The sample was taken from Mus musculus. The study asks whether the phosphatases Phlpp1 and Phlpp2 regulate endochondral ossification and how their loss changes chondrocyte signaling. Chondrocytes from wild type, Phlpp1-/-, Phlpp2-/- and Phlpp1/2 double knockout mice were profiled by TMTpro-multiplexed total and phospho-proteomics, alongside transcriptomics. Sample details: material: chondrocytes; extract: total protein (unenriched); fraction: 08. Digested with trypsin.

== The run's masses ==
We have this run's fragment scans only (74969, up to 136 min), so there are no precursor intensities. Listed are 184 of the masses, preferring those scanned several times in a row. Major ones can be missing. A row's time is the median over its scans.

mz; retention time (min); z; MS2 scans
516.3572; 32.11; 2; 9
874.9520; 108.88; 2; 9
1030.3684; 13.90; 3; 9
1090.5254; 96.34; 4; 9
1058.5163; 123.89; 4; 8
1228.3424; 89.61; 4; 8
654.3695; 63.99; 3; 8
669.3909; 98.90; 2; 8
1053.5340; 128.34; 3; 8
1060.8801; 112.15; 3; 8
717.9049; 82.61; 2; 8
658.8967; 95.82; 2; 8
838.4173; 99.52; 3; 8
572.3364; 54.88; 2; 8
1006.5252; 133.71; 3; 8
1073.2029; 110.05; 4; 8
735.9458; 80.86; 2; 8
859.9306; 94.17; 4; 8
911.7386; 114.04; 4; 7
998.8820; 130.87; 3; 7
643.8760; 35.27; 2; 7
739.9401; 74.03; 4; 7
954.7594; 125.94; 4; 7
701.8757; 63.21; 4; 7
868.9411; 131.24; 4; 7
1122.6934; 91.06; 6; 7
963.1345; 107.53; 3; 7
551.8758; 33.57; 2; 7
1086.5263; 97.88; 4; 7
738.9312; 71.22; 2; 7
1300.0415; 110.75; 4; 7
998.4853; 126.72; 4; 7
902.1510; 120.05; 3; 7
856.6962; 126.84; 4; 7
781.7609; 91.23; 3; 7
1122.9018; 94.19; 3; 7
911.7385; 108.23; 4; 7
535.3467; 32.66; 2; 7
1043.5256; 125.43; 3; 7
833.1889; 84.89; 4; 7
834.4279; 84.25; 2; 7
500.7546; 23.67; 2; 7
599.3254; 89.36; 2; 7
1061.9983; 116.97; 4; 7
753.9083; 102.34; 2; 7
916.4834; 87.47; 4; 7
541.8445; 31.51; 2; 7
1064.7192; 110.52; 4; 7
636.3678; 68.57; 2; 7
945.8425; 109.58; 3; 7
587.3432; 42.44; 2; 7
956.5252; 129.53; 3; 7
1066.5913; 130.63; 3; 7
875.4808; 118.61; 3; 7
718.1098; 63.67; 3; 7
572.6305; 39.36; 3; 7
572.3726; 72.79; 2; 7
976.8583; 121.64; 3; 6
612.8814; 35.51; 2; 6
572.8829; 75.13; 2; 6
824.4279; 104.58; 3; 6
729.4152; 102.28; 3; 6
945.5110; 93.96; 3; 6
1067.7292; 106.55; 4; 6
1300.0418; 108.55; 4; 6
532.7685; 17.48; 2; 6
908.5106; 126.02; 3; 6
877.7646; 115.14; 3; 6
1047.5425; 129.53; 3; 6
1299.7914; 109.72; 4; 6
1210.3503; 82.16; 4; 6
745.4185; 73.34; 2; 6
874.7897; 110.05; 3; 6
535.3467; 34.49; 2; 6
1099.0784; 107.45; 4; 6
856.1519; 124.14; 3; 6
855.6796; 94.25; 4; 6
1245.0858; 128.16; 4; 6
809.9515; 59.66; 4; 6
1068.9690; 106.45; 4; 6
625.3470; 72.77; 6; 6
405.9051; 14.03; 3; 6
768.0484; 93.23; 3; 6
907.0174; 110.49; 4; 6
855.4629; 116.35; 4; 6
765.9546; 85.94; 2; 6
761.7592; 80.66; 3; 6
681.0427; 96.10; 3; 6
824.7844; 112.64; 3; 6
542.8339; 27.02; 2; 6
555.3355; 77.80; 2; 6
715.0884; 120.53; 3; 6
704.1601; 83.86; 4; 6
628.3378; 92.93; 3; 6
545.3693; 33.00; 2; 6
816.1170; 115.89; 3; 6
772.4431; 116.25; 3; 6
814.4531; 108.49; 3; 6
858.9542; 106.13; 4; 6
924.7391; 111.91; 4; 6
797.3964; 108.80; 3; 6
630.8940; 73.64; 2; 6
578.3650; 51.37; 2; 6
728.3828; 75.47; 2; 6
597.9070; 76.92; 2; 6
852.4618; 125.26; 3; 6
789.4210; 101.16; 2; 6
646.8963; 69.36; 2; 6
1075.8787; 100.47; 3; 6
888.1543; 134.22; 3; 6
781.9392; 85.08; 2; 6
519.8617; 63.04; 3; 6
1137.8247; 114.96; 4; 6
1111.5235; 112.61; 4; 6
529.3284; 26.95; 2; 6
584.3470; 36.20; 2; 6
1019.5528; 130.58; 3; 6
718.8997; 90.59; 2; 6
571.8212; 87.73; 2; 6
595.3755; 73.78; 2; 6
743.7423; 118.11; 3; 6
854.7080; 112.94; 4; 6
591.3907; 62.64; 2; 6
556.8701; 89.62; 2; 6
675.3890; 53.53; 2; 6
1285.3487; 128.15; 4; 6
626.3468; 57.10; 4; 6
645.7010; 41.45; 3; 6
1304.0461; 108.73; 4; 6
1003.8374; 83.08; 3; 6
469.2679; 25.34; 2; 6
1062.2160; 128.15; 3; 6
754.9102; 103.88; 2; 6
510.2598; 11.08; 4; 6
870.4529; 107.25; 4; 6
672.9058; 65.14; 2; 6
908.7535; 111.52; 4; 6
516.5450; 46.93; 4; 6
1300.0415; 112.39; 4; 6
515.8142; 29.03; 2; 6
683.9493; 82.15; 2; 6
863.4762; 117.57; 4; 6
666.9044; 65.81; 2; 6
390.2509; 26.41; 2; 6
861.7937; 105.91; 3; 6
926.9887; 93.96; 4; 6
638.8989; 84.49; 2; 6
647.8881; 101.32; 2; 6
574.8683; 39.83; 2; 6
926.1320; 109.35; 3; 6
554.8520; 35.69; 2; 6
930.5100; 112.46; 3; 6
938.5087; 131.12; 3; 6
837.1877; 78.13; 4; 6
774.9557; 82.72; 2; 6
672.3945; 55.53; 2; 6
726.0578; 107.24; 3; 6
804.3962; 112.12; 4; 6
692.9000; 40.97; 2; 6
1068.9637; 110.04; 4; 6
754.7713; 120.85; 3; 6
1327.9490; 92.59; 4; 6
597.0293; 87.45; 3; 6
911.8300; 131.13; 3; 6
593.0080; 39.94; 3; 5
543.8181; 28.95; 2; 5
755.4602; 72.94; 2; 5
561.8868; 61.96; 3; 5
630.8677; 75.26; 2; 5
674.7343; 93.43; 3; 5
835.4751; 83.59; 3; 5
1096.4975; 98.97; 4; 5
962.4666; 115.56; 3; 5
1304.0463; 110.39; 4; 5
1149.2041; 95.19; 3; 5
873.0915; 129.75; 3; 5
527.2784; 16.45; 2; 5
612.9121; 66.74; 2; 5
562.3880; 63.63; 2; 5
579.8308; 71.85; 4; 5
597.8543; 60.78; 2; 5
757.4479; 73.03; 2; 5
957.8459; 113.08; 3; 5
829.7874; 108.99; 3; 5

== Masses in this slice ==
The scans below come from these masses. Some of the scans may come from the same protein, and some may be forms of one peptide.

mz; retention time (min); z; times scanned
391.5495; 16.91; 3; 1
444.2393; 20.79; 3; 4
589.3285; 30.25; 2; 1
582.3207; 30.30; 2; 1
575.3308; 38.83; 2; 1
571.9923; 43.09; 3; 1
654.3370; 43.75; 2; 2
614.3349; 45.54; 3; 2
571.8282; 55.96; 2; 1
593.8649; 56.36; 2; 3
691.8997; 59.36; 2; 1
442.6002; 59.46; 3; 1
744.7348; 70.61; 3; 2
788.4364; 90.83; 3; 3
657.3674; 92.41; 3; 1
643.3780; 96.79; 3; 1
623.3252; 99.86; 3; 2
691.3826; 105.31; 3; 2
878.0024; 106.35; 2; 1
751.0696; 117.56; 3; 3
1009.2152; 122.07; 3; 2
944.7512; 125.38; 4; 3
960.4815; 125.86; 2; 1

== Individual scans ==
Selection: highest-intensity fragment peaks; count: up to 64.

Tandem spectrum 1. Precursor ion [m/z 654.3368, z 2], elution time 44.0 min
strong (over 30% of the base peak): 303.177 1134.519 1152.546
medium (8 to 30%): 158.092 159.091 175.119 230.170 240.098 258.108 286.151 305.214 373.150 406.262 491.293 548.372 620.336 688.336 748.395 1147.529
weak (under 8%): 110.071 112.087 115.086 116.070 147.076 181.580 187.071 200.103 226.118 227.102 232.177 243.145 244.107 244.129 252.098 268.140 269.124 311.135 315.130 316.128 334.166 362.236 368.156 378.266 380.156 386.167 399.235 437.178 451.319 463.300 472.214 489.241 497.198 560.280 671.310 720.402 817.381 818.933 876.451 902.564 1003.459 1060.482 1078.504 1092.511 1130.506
Candidate: [TMTpro]-WEQAGEQR
Confidence: confident, 99%
Other possibilities: none found
Fragment matches: 112.087 -> immonium R-NH3, 158.092 -> y1-NH3, 159.091 -> immonium W, 175.119 -> y1, 240.098 -> internal AGE-H2O, 258.108 -> internal AGE, 286.151 -> y2-NH3, 303.177 -> y2, 305.214 -> tag ion, 315.130 -> internal GEQ, 386.167 -> internal EQAG, 463.300 -> a1, 472.214 -> y4-NH3, 489.241 -> y4, 491.293 -> b1, 560.280 -> y5, 620.336 -> b2, 671.310 -> y6-NH3, 688.336 -> y6, 720.402 -> a3, 748.395 -> b3, 817.381 -> y7, 876.451 -> b5

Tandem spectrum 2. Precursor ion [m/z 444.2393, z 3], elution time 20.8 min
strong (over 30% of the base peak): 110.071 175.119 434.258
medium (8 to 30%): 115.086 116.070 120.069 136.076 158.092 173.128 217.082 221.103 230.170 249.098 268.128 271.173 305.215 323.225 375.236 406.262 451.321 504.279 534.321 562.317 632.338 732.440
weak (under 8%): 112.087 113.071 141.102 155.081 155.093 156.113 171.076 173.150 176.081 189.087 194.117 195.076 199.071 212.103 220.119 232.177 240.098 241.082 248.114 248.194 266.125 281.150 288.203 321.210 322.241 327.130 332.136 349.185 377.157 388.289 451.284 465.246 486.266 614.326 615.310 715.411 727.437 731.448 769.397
Candidate: [TMTpro]-EQHQESLR
Confidence: confident, 99%
Other possibilities: none found
Fragment matches: 110.071 -> immonium H, 112.087 -> immonium R-NH3, 158.092 -> y1-NH3, 175.119 -> y1, 189.087 -> internal ES-CO, 199.071 -> internal ES-H2O, 217.082 -> internal ES, 266.125 -> internal QH, 288.203 -> y2, 305.215 -> tag ion, 375.236 -> y3, 406.262 -> a1, 434.258 -> b1, 486.266 -> y4-H2O, 504.279 -> y4, 534.321 -> a2, 562.317 -> b2, 614.326 -> y5-H2O, 615.310 -> y5-NH3, 632.338 -> y5, 769.397 -> y6

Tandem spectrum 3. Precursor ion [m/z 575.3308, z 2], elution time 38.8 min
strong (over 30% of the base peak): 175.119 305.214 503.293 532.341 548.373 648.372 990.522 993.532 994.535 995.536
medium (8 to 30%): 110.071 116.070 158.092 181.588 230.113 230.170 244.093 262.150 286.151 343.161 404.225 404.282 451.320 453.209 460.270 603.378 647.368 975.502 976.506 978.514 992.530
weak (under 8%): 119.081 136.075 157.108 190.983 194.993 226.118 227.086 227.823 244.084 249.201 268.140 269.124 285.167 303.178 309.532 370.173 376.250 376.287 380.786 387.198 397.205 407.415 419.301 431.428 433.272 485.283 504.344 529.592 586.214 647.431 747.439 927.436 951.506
Candidate: [TMTpro]-VQDVTQR
Confidence: confident, 98%
Other possibilities: none found
Fragment matches: 157.108 -> y1-H2O, 158.092 -> y1-NH3, 175.119 -> y1, 285.167 -> y2-H2O, 286.151 -> y2-NH3, 303.178 -> y2, 305.214 -> tag ion, 343.161 -> internal QDV, 376.287 -> a1, 387.198 -> y3-NH3, 404.225 -> y3, 404.282 -> b1, 485.283 -> y4-H2O, 503.293 -> y4, 504.344 -> a2, 532.341 -> b2, 647.368 -> b3

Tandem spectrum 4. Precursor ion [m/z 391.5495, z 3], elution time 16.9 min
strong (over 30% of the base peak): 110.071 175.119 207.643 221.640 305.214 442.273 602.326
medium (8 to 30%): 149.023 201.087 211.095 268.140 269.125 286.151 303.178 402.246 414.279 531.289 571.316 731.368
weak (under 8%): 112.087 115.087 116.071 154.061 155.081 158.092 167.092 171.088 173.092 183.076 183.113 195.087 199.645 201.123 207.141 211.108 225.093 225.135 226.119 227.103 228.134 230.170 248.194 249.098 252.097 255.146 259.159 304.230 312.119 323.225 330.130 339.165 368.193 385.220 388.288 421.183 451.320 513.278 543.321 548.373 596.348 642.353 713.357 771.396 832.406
Candidate: [TMTpro]-HEAEVQR
Confidence: confident, 99%
Other possibilities: none found
Fragment matches: 110.071 -> immonium H, 112.087 -> immonium R-NH3, 158.092 -> y1-NH3, 173.092 -> internal EA-CO, 175.119 -> y1, 183.076 -> internal EA-H2O, 201.087 -> internal EA, 221.640 -> b1^2, 228.134 -> internal VQ, 286.151 -> y2-NH3, 303.178 -> y2, 305.214 -> tag ion, 312.119 -> internal EAE-H2O, 330.130 -> internal EAE, 385.220 -> y3-NH3, 402.246 -> y3, 414.279 -> a1, 442.273 -> b1, 513.278 -> y4-H2O, 531.289 -> y4, 543.321 -> a2, 571.316 -> b2, 602.326 -> y5, 642.353 -> b3, 713.357 -> y6-H2O, 731.368 -> y6, 771.396 -> b4

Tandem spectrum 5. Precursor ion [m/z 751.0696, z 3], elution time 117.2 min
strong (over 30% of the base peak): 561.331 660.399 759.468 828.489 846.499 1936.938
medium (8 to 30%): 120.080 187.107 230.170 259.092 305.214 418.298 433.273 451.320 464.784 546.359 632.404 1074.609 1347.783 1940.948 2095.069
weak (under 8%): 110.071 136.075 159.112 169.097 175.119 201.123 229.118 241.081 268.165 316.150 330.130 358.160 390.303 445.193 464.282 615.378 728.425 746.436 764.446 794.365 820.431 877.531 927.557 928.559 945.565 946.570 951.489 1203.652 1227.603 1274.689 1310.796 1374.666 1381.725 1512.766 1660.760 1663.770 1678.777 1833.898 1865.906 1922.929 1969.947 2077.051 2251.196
Candidate: [TMTpro]-ISATSIFFESMPYK[TMTpro] with a sodium ion in place of a proton (+21.982 Da) (unlocalised)
Confidence: possible, 40%
Other possibilities: another sequence or form [possible, 60%]
Fragment matches: 120.080 -> immonium F, 136.075 -> immonium Y, 305.214 -> tag ion, 390.303 -> a1, 418.298 -> b1, 451.320 -> y1, 746.436 -> b5-H2O, 764.446 -> b5, 877.531 -> b6, 1227.603 -> y7, 1374.666 -> y8, 1833.898 -> y13, 2251.196 -> parent

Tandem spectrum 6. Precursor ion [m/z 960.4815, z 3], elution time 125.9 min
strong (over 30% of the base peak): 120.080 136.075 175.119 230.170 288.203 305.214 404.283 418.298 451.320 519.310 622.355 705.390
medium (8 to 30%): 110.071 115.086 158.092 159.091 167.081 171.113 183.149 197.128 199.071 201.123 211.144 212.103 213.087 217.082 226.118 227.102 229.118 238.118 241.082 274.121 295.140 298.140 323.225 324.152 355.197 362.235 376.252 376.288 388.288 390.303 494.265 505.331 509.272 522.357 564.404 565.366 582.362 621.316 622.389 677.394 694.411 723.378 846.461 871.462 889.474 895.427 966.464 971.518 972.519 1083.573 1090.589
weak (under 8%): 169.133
Candidate: [TMTpro]-GM[Oxidation]IPQSAVDTAMASTLANFYSDLR
Confidence: possible, 60%
Other possibilities: another sequence or form [possible, 40%]
Fragment matches: 120.080 -> immonium F, 136.075 -> immonium Y, 158.092 -> y1-NH3, 175.119 -> y1, 274.121 -> internal AMA, 288.203 -> y2, 305.214 -> tag ion, 362.235 -> b1, 509.272 -> b2, 622.355 -> b3

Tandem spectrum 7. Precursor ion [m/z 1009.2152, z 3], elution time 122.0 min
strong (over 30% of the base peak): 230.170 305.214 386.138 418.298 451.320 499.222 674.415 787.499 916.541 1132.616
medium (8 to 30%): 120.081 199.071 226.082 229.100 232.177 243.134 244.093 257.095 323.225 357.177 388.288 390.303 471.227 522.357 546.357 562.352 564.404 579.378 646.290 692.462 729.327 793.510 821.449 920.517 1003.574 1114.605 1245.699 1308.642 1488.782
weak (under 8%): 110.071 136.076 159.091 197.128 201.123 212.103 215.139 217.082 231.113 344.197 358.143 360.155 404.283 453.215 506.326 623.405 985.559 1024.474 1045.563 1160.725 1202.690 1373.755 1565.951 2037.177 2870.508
Candidate: [TMTpro]-IQQLESELQDLEMENQTLQK[TMTpro]
Confidence: probable, 90%
Other possibilities: none found
Fragment matches: 197.128 -> internal TL-H2O, 199.071 -> internal ES-H2O, 215.139 -> internal TL, 217.082 -> internal ES, 243.134 -> internal LE, 244.093 -> internal QD, 305.214 -> tag ion, 357.177 -> internal LQD, 390.303 -> a1, 418.298 -> b1, 451.320 -> y1, 546.357 -> b2, 562.352 -> y2-NH3, 579.378 -> y2, 674.415 -> b3, 692.462 -> y3, 787.499 -> b4, 793.510 -> y4, 916.541 -> b5, 985.559 -> b6-H2O, 1003.574 -> b6, 1114.605 -> b7-H2O, 1132.616 -> b7, 1245.699 -> b8, 1373.755 -> b9, 1488.782 -> b10

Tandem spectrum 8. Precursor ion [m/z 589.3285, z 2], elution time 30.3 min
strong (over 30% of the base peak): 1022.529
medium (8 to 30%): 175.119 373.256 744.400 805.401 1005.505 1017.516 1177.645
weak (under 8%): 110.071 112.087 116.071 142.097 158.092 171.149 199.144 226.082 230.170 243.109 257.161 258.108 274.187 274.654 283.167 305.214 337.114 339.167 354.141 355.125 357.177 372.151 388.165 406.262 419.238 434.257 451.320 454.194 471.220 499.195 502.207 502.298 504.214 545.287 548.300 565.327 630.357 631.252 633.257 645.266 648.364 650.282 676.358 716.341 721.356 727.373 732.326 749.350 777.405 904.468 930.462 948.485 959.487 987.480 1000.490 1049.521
Candidate: [TMTpro]-ENQEVVR
Confidence: confident, 99%
Other possibilities: none found
Fragment matches: 112.087 -> immonium R-NH3, 158.092 -> y1-NH3, 175.119 -> y1, 257.161 -> y2-NH3, 274.187 -> y2, 305.214 -> tag ion, 339.167 -> internal QEV-H2O, 354.141 -> internal NQE-H2O, 357.177 -> internal QEV, 372.151 -> internal NQE, 373.256 -> y3, 406.262 -> a1, 434.257 -> b1, 471.220 -> internal NQEV, 502.298 -> y4, 548.300 -> b2, 630.357 -> y5, 648.364 -> a3, 676.358 -> b3, 727.373 -> y6-NH3, 744.400 -> y6, 777.405 -> a4, 805.401 -> b4, 904.468 -> b5, 1177.645 -> parent

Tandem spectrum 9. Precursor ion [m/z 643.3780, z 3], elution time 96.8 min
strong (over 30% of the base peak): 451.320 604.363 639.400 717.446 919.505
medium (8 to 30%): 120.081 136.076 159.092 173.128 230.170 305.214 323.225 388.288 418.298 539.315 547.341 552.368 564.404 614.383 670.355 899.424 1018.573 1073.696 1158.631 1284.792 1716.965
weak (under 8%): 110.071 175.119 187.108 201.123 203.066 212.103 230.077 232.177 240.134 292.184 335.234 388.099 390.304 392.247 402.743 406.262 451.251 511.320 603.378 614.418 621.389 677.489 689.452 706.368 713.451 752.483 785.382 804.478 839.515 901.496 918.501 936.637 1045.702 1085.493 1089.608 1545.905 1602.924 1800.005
Candidate: [TMTpro]-LEGLSDVASISTK[TMTpro]
Confidence: confident, 99%
Other possibilities: none found
Fragment matches: 173.128 -> internal LS-CO, 201.123 -> internal LS, 203.066 -> internal SD, 305.214 -> tag ion, 390.304 -> a1, 418.298 -> b1, 451.320 -> y1, 547.341 -> b2, 552.368 -> y2, 604.363 -> b3, 621.389 -> y3-H2O, 639.400 -> y3, 689.452 -> a4, 717.446 -> b4, 752.483 -> y4, 804.478 -> b5, 839.515 -> y5, 901.496 -> b6-H2O, 919.505 -> b6, 1018.573 -> b7, 1089.608 -> b8, 1158.631 -> b9-H2O

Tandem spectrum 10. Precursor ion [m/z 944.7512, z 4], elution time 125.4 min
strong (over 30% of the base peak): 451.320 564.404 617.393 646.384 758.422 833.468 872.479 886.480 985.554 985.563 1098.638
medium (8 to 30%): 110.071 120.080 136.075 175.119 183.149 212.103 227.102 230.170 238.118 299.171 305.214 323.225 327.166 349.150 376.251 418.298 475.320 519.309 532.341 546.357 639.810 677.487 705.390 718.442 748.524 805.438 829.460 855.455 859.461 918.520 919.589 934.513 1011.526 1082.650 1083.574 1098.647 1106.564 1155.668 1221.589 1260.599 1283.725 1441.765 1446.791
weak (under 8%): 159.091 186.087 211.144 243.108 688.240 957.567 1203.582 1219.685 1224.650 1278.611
Candidate: [TMTpro]-INNPELLGQYMIDAGTEFGPGTAYGNALIK[TMTpro]
Confidence: confident, 99%
Other possibilities: none found
Fragment matches: 120.080 -> immonium F, 136.075 -> immonium Y, 186.087 -> internal GQ, 212.103 -> internal NP, 227.102 -> internal PE, 243.108 -> internal GNA, 299.171 -> internal LGQ, 305.214 -> tag ion, 327.166 -> internal PGTA, 349.150 -> internal GQY, 418.298 -> b1, 451.320 -> y1, 532.341 -> b2, 564.404 -> y2, 646.384 -> b3, 677.487 -> y3, 748.524 -> y4, 855.455 -> b5-NH3, 872.479 -> b5, 919.589 -> y6, 957.567 -> a6, 985.563 -> b6, 1082.650 -> y7, 1098.647 -> b7, 1155.668 -> b8, 1283.725 -> b9, 1446.791 -> b10

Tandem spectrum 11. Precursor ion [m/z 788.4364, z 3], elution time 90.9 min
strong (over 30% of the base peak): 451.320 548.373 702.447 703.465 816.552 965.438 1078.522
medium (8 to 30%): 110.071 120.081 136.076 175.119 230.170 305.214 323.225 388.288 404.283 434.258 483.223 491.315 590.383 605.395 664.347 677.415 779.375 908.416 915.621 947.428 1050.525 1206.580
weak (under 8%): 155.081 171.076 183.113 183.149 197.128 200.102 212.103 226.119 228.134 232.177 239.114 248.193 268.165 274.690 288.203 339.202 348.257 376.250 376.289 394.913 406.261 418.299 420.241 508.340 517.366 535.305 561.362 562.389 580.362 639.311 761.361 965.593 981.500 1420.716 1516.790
Candidate: [TMTpro]-TEEDEGLQAALTVPGPK[TMTpro]
Confidence: confident, 99%
Other possibilities: none found
Fragment matches: 155.081 -> internal PG, 197.128 -> internal VP, 200.102 -> internal QA, 274.690 -> y2^2, 305.214 -> tag ion, 406.261 -> b1, 451.320 -> y1, 535.305 -> b2, 548.373 -> y2, 605.395 -> y3, 664.347 -> b3, 702.447 -> y4, 761.361 -> b4-H2O, 779.375 -> b4, 908.416 -> b5, 947.428 -> b6-H2O, 965.438 -> b6, 1050.525 -> a7, 1078.522 -> b7, 1206.580 -> b8

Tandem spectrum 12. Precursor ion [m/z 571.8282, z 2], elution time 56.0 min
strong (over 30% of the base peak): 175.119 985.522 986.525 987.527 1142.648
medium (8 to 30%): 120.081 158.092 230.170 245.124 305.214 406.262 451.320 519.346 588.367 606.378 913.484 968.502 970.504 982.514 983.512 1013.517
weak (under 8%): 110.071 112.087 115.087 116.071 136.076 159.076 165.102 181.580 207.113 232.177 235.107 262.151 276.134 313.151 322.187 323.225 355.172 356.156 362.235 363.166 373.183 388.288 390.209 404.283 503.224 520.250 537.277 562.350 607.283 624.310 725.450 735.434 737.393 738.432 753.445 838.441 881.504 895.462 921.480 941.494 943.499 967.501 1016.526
Candidate: [TMTpro]-TISFQSR
Confidence: confident, 99%
Other possibilities: none found
Fragment matches: 112.087 -> immonium R-NH3, 120.081 -> immonium F, 158.092 -> y1-NH3, 175.119 -> y1, 245.124 -> y2-NH3, 262.151 -> y2, 305.214 -> tag ion, 363.166 -> internal SFQ, 373.183 -> y3-NH3, 390.209 -> y3, 406.262 -> b1, 519.346 -> b2, 520.250 -> y4-NH3, 537.277 -> y4, 588.367 -> b3-H2O, 606.378 -> b3, 607.283 -> y5-NH3, 624.310 -> y5, 725.450 -> a4, 735.434 -> b4-H2O, 737.393 -> y6, 753.445 -> b4, 881.504 -> b5, 1142.648 -> parent

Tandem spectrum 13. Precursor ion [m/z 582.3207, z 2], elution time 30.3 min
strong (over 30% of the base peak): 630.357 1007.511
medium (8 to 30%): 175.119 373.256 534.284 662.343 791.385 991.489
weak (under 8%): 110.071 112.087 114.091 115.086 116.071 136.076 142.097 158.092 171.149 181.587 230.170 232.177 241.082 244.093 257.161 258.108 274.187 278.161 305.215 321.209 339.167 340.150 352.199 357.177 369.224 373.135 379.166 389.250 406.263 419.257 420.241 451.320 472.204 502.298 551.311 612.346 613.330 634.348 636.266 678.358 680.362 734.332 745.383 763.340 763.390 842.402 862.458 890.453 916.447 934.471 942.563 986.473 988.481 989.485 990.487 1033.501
Candidate: [TMTpro]-NDQEVVR
Confidence: confident, 99%
Other possibilities: none found
Fragment matches: 112.087 -> immonium R-NH3, 158.092 -> y1-NH3, 175.119 -> y1, 257.161 -> y2-NH3, 274.187 -> y2, 305.215 -> tag ion, 339.167 -> internal QEV-H2O, 357.177 -> internal QEV, 373.135 -> internal DQE, 373.256 -> y3, 419.257 -> b1, 472.204 -> internal DQEV, 502.298 -> y4, 534.284 -> b2, 612.346 -> y5-H2O, 613.330 -> y5-NH3, 630.357 -> y5, 634.348 -> a3, 662.343 -> b3, 745.383 -> y6, 763.390 -> a4, 791.385 -> b4, 862.458 -> a5, 890.453 -> b5

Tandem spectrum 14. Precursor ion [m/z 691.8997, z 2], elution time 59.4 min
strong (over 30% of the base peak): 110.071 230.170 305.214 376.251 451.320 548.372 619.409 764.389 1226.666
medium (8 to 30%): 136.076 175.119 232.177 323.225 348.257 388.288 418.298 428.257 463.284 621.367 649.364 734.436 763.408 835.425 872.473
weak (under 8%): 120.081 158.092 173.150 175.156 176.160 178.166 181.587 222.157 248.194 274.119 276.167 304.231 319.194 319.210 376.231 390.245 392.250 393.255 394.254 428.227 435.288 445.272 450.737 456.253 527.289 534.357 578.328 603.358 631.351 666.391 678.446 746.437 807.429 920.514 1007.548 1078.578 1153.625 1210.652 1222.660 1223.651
Candidate: [TMTpro]-ASWDAPK[TMTpro]
Confidence: confident, 99%
Other possibilities: none found
Fragment matches: 274.119 -> internal SW, 305.214 -> tag ion, 348.257 -> a1, 376.251 -> b1, 435.288 -> a2, 445.272 -> b2-H2O, 451.320 -> y1, 463.284 -> b2, 548.372 -> y2, 619.409 -> y3, 621.367 -> a3, 631.351 -> b3-H2O, 649.364 -> b3, 734.436 -> y4, 764.389 -> b4, 807.429 -> a5, 835.425 -> b5, 920.514 -> y5, 1007.548 -> y6

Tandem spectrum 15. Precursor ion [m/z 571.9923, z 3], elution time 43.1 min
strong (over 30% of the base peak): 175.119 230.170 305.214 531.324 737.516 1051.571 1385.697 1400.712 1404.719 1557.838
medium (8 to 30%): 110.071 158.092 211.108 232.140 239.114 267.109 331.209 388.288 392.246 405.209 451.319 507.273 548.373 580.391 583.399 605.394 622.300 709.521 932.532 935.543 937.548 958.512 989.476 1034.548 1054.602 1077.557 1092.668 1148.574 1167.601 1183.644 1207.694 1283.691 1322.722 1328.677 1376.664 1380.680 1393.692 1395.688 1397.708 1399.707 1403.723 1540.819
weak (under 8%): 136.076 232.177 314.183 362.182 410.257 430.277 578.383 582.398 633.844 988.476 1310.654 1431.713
Candidate: [TMTpro]-SN[Deamidated]DK[TMTpro]ETVVGR
Confidence: confident, 99%
Other possibilities: none found
Fragment matches: 158.092 -> y1-NH3, 175.119 -> y1, 232.140 -> y2, 305.214 -> tag ion, 314.183 -> y3-NH3, 331.209 -> y3, 392.246 -> b1, 430.277 -> y4, 507.273 -> b2, 531.324 -> y5, 622.300 -> b3, 633.844 -> b6-H2O^2, 1054.602 -> b4, 1092.668 -> y7, 1183.644 -> b5, 1207.694 -> y8, 1322.722 -> y9

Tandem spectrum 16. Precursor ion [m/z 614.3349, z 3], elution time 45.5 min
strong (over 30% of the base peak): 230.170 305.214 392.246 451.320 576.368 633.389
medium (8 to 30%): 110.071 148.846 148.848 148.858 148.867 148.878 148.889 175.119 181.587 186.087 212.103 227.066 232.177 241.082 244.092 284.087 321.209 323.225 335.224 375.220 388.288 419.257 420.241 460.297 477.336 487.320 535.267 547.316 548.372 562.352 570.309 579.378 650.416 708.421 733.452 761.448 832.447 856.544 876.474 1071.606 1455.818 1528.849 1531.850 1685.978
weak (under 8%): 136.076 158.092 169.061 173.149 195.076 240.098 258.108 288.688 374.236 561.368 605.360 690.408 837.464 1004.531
Candidate: [TMTpro]-SLAGQDQEEQK[TMTpro]
Confidence: confident, 99%
Other possibilities: none found
Fragment matches: 305.214 -> tag ion, 392.246 -> b1, 451.320 -> y1, 477.336 -> a2, 487.320 -> b2-H2O, 548.372 -> a3, 561.368 -> y2-H2O, 562.352 -> y2-NH3, 576.368 -> b3, 579.378 -> y2, 633.389 -> b4, 690.408 -> y3-H2O, 708.421 -> y3, 733.452 -> a5, 761.448 -> b5, 837.464 -> y4, 876.474 -> b6, 1004.531 -> b7

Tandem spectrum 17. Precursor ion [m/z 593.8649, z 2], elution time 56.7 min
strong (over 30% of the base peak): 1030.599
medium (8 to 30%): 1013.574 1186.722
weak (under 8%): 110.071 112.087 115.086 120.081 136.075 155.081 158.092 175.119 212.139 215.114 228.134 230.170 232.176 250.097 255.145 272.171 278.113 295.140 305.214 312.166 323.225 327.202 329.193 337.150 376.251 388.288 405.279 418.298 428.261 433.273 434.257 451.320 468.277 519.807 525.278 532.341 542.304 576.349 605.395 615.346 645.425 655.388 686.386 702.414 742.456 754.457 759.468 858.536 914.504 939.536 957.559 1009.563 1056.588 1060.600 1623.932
Candidate: [TMTpro]-QVLNVGPR
Confidence: confident, 99%
Other possibilities: none found
Fragment matches: 112.087 -> immonium R-NH3, 158.092 -> y1-NH3, 175.119 -> y1, 255.145 -> y2-NH3, 272.171 -> y2, 305.214 -> tag ion, 312.166 -> y3-NH3, 327.202 -> internal VLN, 329.193 -> y3, 405.279 -> a1, 428.261 -> y4, 433.273 -> b1, 525.278 -> y5-NH3, 532.341 -> b2, 542.304 -> y5, 645.425 -> b3, 655.388 -> y6, 754.457 -> y7, 759.468 -> b4, 858.536 -> b5, 1186.722 -> parent

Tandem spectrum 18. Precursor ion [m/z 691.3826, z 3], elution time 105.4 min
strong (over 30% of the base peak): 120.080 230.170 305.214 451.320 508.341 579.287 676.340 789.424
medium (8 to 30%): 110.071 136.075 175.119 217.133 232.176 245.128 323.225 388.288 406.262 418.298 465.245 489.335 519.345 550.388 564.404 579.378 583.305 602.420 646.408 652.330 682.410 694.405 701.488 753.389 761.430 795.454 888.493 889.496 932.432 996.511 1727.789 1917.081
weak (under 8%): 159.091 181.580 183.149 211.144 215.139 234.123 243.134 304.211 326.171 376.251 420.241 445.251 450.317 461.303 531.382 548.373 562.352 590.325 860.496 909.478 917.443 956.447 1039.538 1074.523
Candidate: [TMTpro]-C[Carbamidomethyl]NPLVLEFTDAGK[TMTpro]
Confidence: confident, 99%
Other possibilities: none found
Fragment matches: 120.080 -> immonium F, 183.149 -> internal PL-CO, 211.144 -> internal PL, 215.139 -> internal LE-CO, 243.134 -> internal LE, 305.214 -> tag ion, 451.320 -> y1, 465.245 -> b1, 508.341 -> y2, 562.352 -> y3-NH3, 579.287 -> b2, 579.378 -> y3, 676.340 -> b3, 694.405 -> y4, 761.430 -> a4, 789.424 -> b4, 795.454 -> y5, 860.496 -> a5, 888.493 -> b5

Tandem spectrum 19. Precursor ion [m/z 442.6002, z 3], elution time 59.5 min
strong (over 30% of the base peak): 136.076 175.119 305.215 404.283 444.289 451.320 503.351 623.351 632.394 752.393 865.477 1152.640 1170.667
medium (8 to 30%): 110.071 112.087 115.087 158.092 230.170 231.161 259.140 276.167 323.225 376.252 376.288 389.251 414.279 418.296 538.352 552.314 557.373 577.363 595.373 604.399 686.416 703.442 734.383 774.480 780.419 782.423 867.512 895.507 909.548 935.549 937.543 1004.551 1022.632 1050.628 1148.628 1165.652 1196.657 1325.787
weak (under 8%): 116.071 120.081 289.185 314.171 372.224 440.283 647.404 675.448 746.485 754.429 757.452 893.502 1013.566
Candidate: [TMTpro]-RLEAYLTR
Confidence: confident, 99%
Other possibilities: none found
Fragment matches: 112.087 -> immonium R-NH3, 136.076 -> immonium Y, 158.092 -> y1-NH3, 175.119 -> y1, 231.161 -> b1^2, 259.140 -> y2-NH3, 276.167 -> y2, 305.215 -> tag ion, 314.171 -> internal LEA, 372.224 -> y3-NH3, 389.251 -> y3, 552.314 -> y4, 557.373 -> b2-NH3, 623.351 -> y5, 675.448 -> a3, 686.416 -> b3-NH3, 703.442 -> b3, 734.383 -> y6-H2O, 746.485 -> a4, 752.393 -> y6, 757.452 -> b4-NH3, 774.480 -> b4, 865.477 -> y7, 909.548 -> a5, 937.543 -> b5, 1022.632 -> a6, 1050.628 -> b6, 1325.787 -> parent

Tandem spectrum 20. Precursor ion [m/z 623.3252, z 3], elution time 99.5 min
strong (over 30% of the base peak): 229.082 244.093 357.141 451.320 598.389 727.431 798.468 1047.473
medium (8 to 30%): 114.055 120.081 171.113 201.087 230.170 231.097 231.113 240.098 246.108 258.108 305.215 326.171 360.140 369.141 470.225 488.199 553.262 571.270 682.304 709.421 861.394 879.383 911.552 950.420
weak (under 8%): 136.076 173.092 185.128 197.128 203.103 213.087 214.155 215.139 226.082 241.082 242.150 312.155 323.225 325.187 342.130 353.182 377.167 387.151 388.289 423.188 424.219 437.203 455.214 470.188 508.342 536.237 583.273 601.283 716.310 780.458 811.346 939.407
Candidate: [Acetyl]-ADQLTEEQIAEFK[TMTpro]
Confidence: confident, 99%
Other possibilities: none found
Fragment matches: 114.055 -> b1, 120.081 -> immonium F, 185.128 -> internal IA, 197.128 -> internal LT-H2O, 201.087 -> a2, 203.103 -> internal TE-CO, 213.087 -> internal TE-H2O, 214.155 -> internal QL-CO, 215.139 -> internal LT, 229.082 -> b2, 231.097 -> internal TE, 240.098 -> internal EQ-H2O, 242.150 -> internal QL, 244.093 -> internal DQ, 258.108 -> internal EQ, 305.215 -> tag ion, 342.130 -> internal TEE-H2O, 357.141 -> b3, 360.140 -> internal TEE, 369.141 -> internal EEQ-H2O, 387.151 -> internal EEQ, 451.320 -> y1, 470.225 -> b4, 488.199 -> internal TEEQ, 553.262 -> b5-H2O, 571.270 -> b5, 598.389 -> y2, 682.304 -> b6-H2O, 709.421 -> y3-H2O, 727.431 -> y3, 780.458 -> y4-H2O, 798.468 -> y4, 811.346 -> b7-H2O, 911.552 -> y5, 939.407 -> b8-H2O

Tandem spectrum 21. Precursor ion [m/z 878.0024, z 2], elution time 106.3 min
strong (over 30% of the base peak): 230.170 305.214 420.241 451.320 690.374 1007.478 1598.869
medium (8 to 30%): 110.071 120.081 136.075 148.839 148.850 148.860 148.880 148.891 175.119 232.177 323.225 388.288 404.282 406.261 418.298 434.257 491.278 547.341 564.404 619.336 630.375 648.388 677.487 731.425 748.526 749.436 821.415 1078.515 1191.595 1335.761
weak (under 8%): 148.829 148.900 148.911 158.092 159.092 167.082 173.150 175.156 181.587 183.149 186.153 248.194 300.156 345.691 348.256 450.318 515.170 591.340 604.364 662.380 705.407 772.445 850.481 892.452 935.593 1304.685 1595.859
Candidate: [TMTpro]-N[Deamidated]AQAMADALLK[TMTpro]
Confidence: confident, 99%
Other possibilities: none found
Fragment matches: 300.156 -> internal DAL, 305.214 -> tag ion, 420.241 -> b1, 451.320 -> y1, 491.278 -> b2, 564.404 -> y2, 591.340 -> a3, 619.336 -> b3, 662.380 -> a4, 677.487 -> y3, 690.374 -> b4, 748.526 -> y4, 821.415 -> b5, 892.452 -> b6, 1007.478 -> b7, 1078.515 -> b8, 1191.595 -> b9, 1304.685 -> b10, 1335.761 -> y10

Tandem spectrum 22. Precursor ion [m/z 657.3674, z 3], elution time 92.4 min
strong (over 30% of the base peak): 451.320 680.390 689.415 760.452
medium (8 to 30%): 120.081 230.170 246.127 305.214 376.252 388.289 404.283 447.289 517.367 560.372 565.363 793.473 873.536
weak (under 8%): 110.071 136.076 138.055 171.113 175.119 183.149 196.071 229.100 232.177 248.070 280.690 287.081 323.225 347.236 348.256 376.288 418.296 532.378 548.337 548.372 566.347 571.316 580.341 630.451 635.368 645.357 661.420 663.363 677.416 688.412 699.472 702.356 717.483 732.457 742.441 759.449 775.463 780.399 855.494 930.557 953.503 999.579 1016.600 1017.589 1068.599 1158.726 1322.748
Candidate: [TMTpro]-AALEALGSC[Carbamidomethyl]LN[Deamidated]NK[TMTpro]
Confidence: likely, 80%
Other possibilities: [TMTpro]-AALEALGSC[Carbamidomethyl]LNN[Deamidated]K[TMTpro] [unlikely, 20%]
Too few site-determining ions to place the modification firmly.
Fragment matches, assuming the first: 171.113 -> internal LG, 248.070 -> internal SC[Carbamidomethyl], 305.214 -> tag ion, 348.256 -> a1, 376.252 -> b1, 447.289 -> b2, 451.320 -> y1, 532.378 -> a3, 548.337 -> y2-NH3, 560.372 -> b3, 565.363 -> y2, 661.420 -> a4, 663.363 -> y3-NH3, 680.390 -> y3, 689.415 -> b4, 732.457 -> a5, 742.441 -> b5-H2O, 760.452 -> b5, 775.463 -> y4-H2O, 793.473 -> y4, 873.536 -> b6, 930.557 -> b7, 953.503 -> y5, 999.579 -> b8-H2O, 1017.589 -> b8

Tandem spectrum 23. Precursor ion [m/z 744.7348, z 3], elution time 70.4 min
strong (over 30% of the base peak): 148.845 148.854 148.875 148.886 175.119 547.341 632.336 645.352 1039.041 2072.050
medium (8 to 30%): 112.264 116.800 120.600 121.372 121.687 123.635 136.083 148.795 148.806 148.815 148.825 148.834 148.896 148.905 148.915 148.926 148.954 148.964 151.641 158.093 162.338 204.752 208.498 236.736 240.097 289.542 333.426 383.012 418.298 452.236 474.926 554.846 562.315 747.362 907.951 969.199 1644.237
Candidate: [TMTpro]-LEVQQLQADRDSLQER
Confidence: probable, 90%
Other possibilities: none found
Fragment matches: 158.093 -> y1-NH3, 175.119 -> y1, 418.298 -> b1, 452.236 -> y7^2, 547.341 -> b2, 632.336 -> y5, 747.362 -> y6, 907.951 -> y15^2

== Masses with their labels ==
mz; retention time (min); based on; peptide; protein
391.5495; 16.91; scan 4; [TMTpro]-HEAEVQR; Nes
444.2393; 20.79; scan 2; [TMTpro]-EQHQESLR; Nes
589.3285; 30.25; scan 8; [TMTpro]-ENQEVVR; Nes
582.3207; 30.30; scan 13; [TMTpro]-NDQEVVR; Nes
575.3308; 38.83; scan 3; [TMTpro]-VQDVTQR; Nes
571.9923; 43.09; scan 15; [TMTpro]-SN[Deamidated]DK[TMTpro]ETVVGR; M6pr
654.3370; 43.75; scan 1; [TMTpro]-WEQAGEQR; Nes
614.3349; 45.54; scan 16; [TMTpro]-SLAGQDQEEQK[TMTpro]; Nes
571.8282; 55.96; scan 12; [TMTpro]-TISFQSR; Acot9 (or a close relative)
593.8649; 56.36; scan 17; [TMTpro]-QVLNVGPR; Envelope protein (A0A0A0U847)
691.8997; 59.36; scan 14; [TMTpro]-ASWDAPK[TMTpro]; Envelope protein (A0A0A0U847)
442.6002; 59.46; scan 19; [TMTpro]-RLEAYLTR; Nes
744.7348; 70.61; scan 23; [TMTpro]-LEVQQLQADRDSLQER; Nes
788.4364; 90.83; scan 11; [TMTpro]-TEEDEGLQAALTVPGPK[TMTpro]; Nes
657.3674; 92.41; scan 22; [TMTpro]-AALEALGSC[Carbamidomethyl]LN[Deamidated]NK[TMTpro] (site uncertain); Shmt2
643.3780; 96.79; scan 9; [TMTpro]-LEGLSDVASISTK[TMTpro]; Stard4
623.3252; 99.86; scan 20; [Acetyl]-ADQLTEEQIAEFK[TMTpro]; Calm1 (or a close relative)
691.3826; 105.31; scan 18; [TMTpro]-C[Carbamidomethyl]NPLVLEFTDAGK[TMTpro]; Envelope protein (A0A0A0U847)
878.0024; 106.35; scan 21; [TMTpro]-N[Deamidated]AQAMADALLK[TMTpro]; Shmt2
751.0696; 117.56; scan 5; [TMTpro]-ISATSIFFESMPYK[TMTpro] plus a sodium ion in place of a proton (+21.982 Da), site not determined (only a guess); Shmt2 (or a close relative), if the peptide is right
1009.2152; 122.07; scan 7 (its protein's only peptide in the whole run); [TMTpro]-IQQLESELQDLEMENQTLQK[TMTpro]; Ccdc88a (rests on one peptide)
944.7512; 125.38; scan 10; [TMTpro]-INNPELLGQYMIDAGTEFGPGTAYGNALIK[TMTpro]; Sh3glb1
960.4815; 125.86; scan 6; [TMTpro]-GM[Oxidation]IPQSAVDTAMASTLANFYSDLR (uncertain); Stard4, if the peptide is right

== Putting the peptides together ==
- Scans 1, 2, 3, 4, 8, 11, 13, 16, 19 and 23: 10 peptides of Nestin (Nes, Q6P5H2). These scans cover residues 18-25, 75-81, 224-239, 637-643, 1032-1042, 1077-1083, 1208-1215, 1459-1475, 1568-1575 and 1698-1704 of its 1864 residues.
- Scans 14, 17 and 18: 3 peptides of Envelope protein (A0A0A0U847). These scans cover residues 181-193, 195-201 and 224-231 of its 641 residues.
- Scans 21 and 22: 2 peptides of Serine hydroxymethyltransferase, mitochondrial (Shmt2, Q9CZN7). These scans cover residues 83-95 and 357-367 of its 504 residues. Scan 5 may belong here too.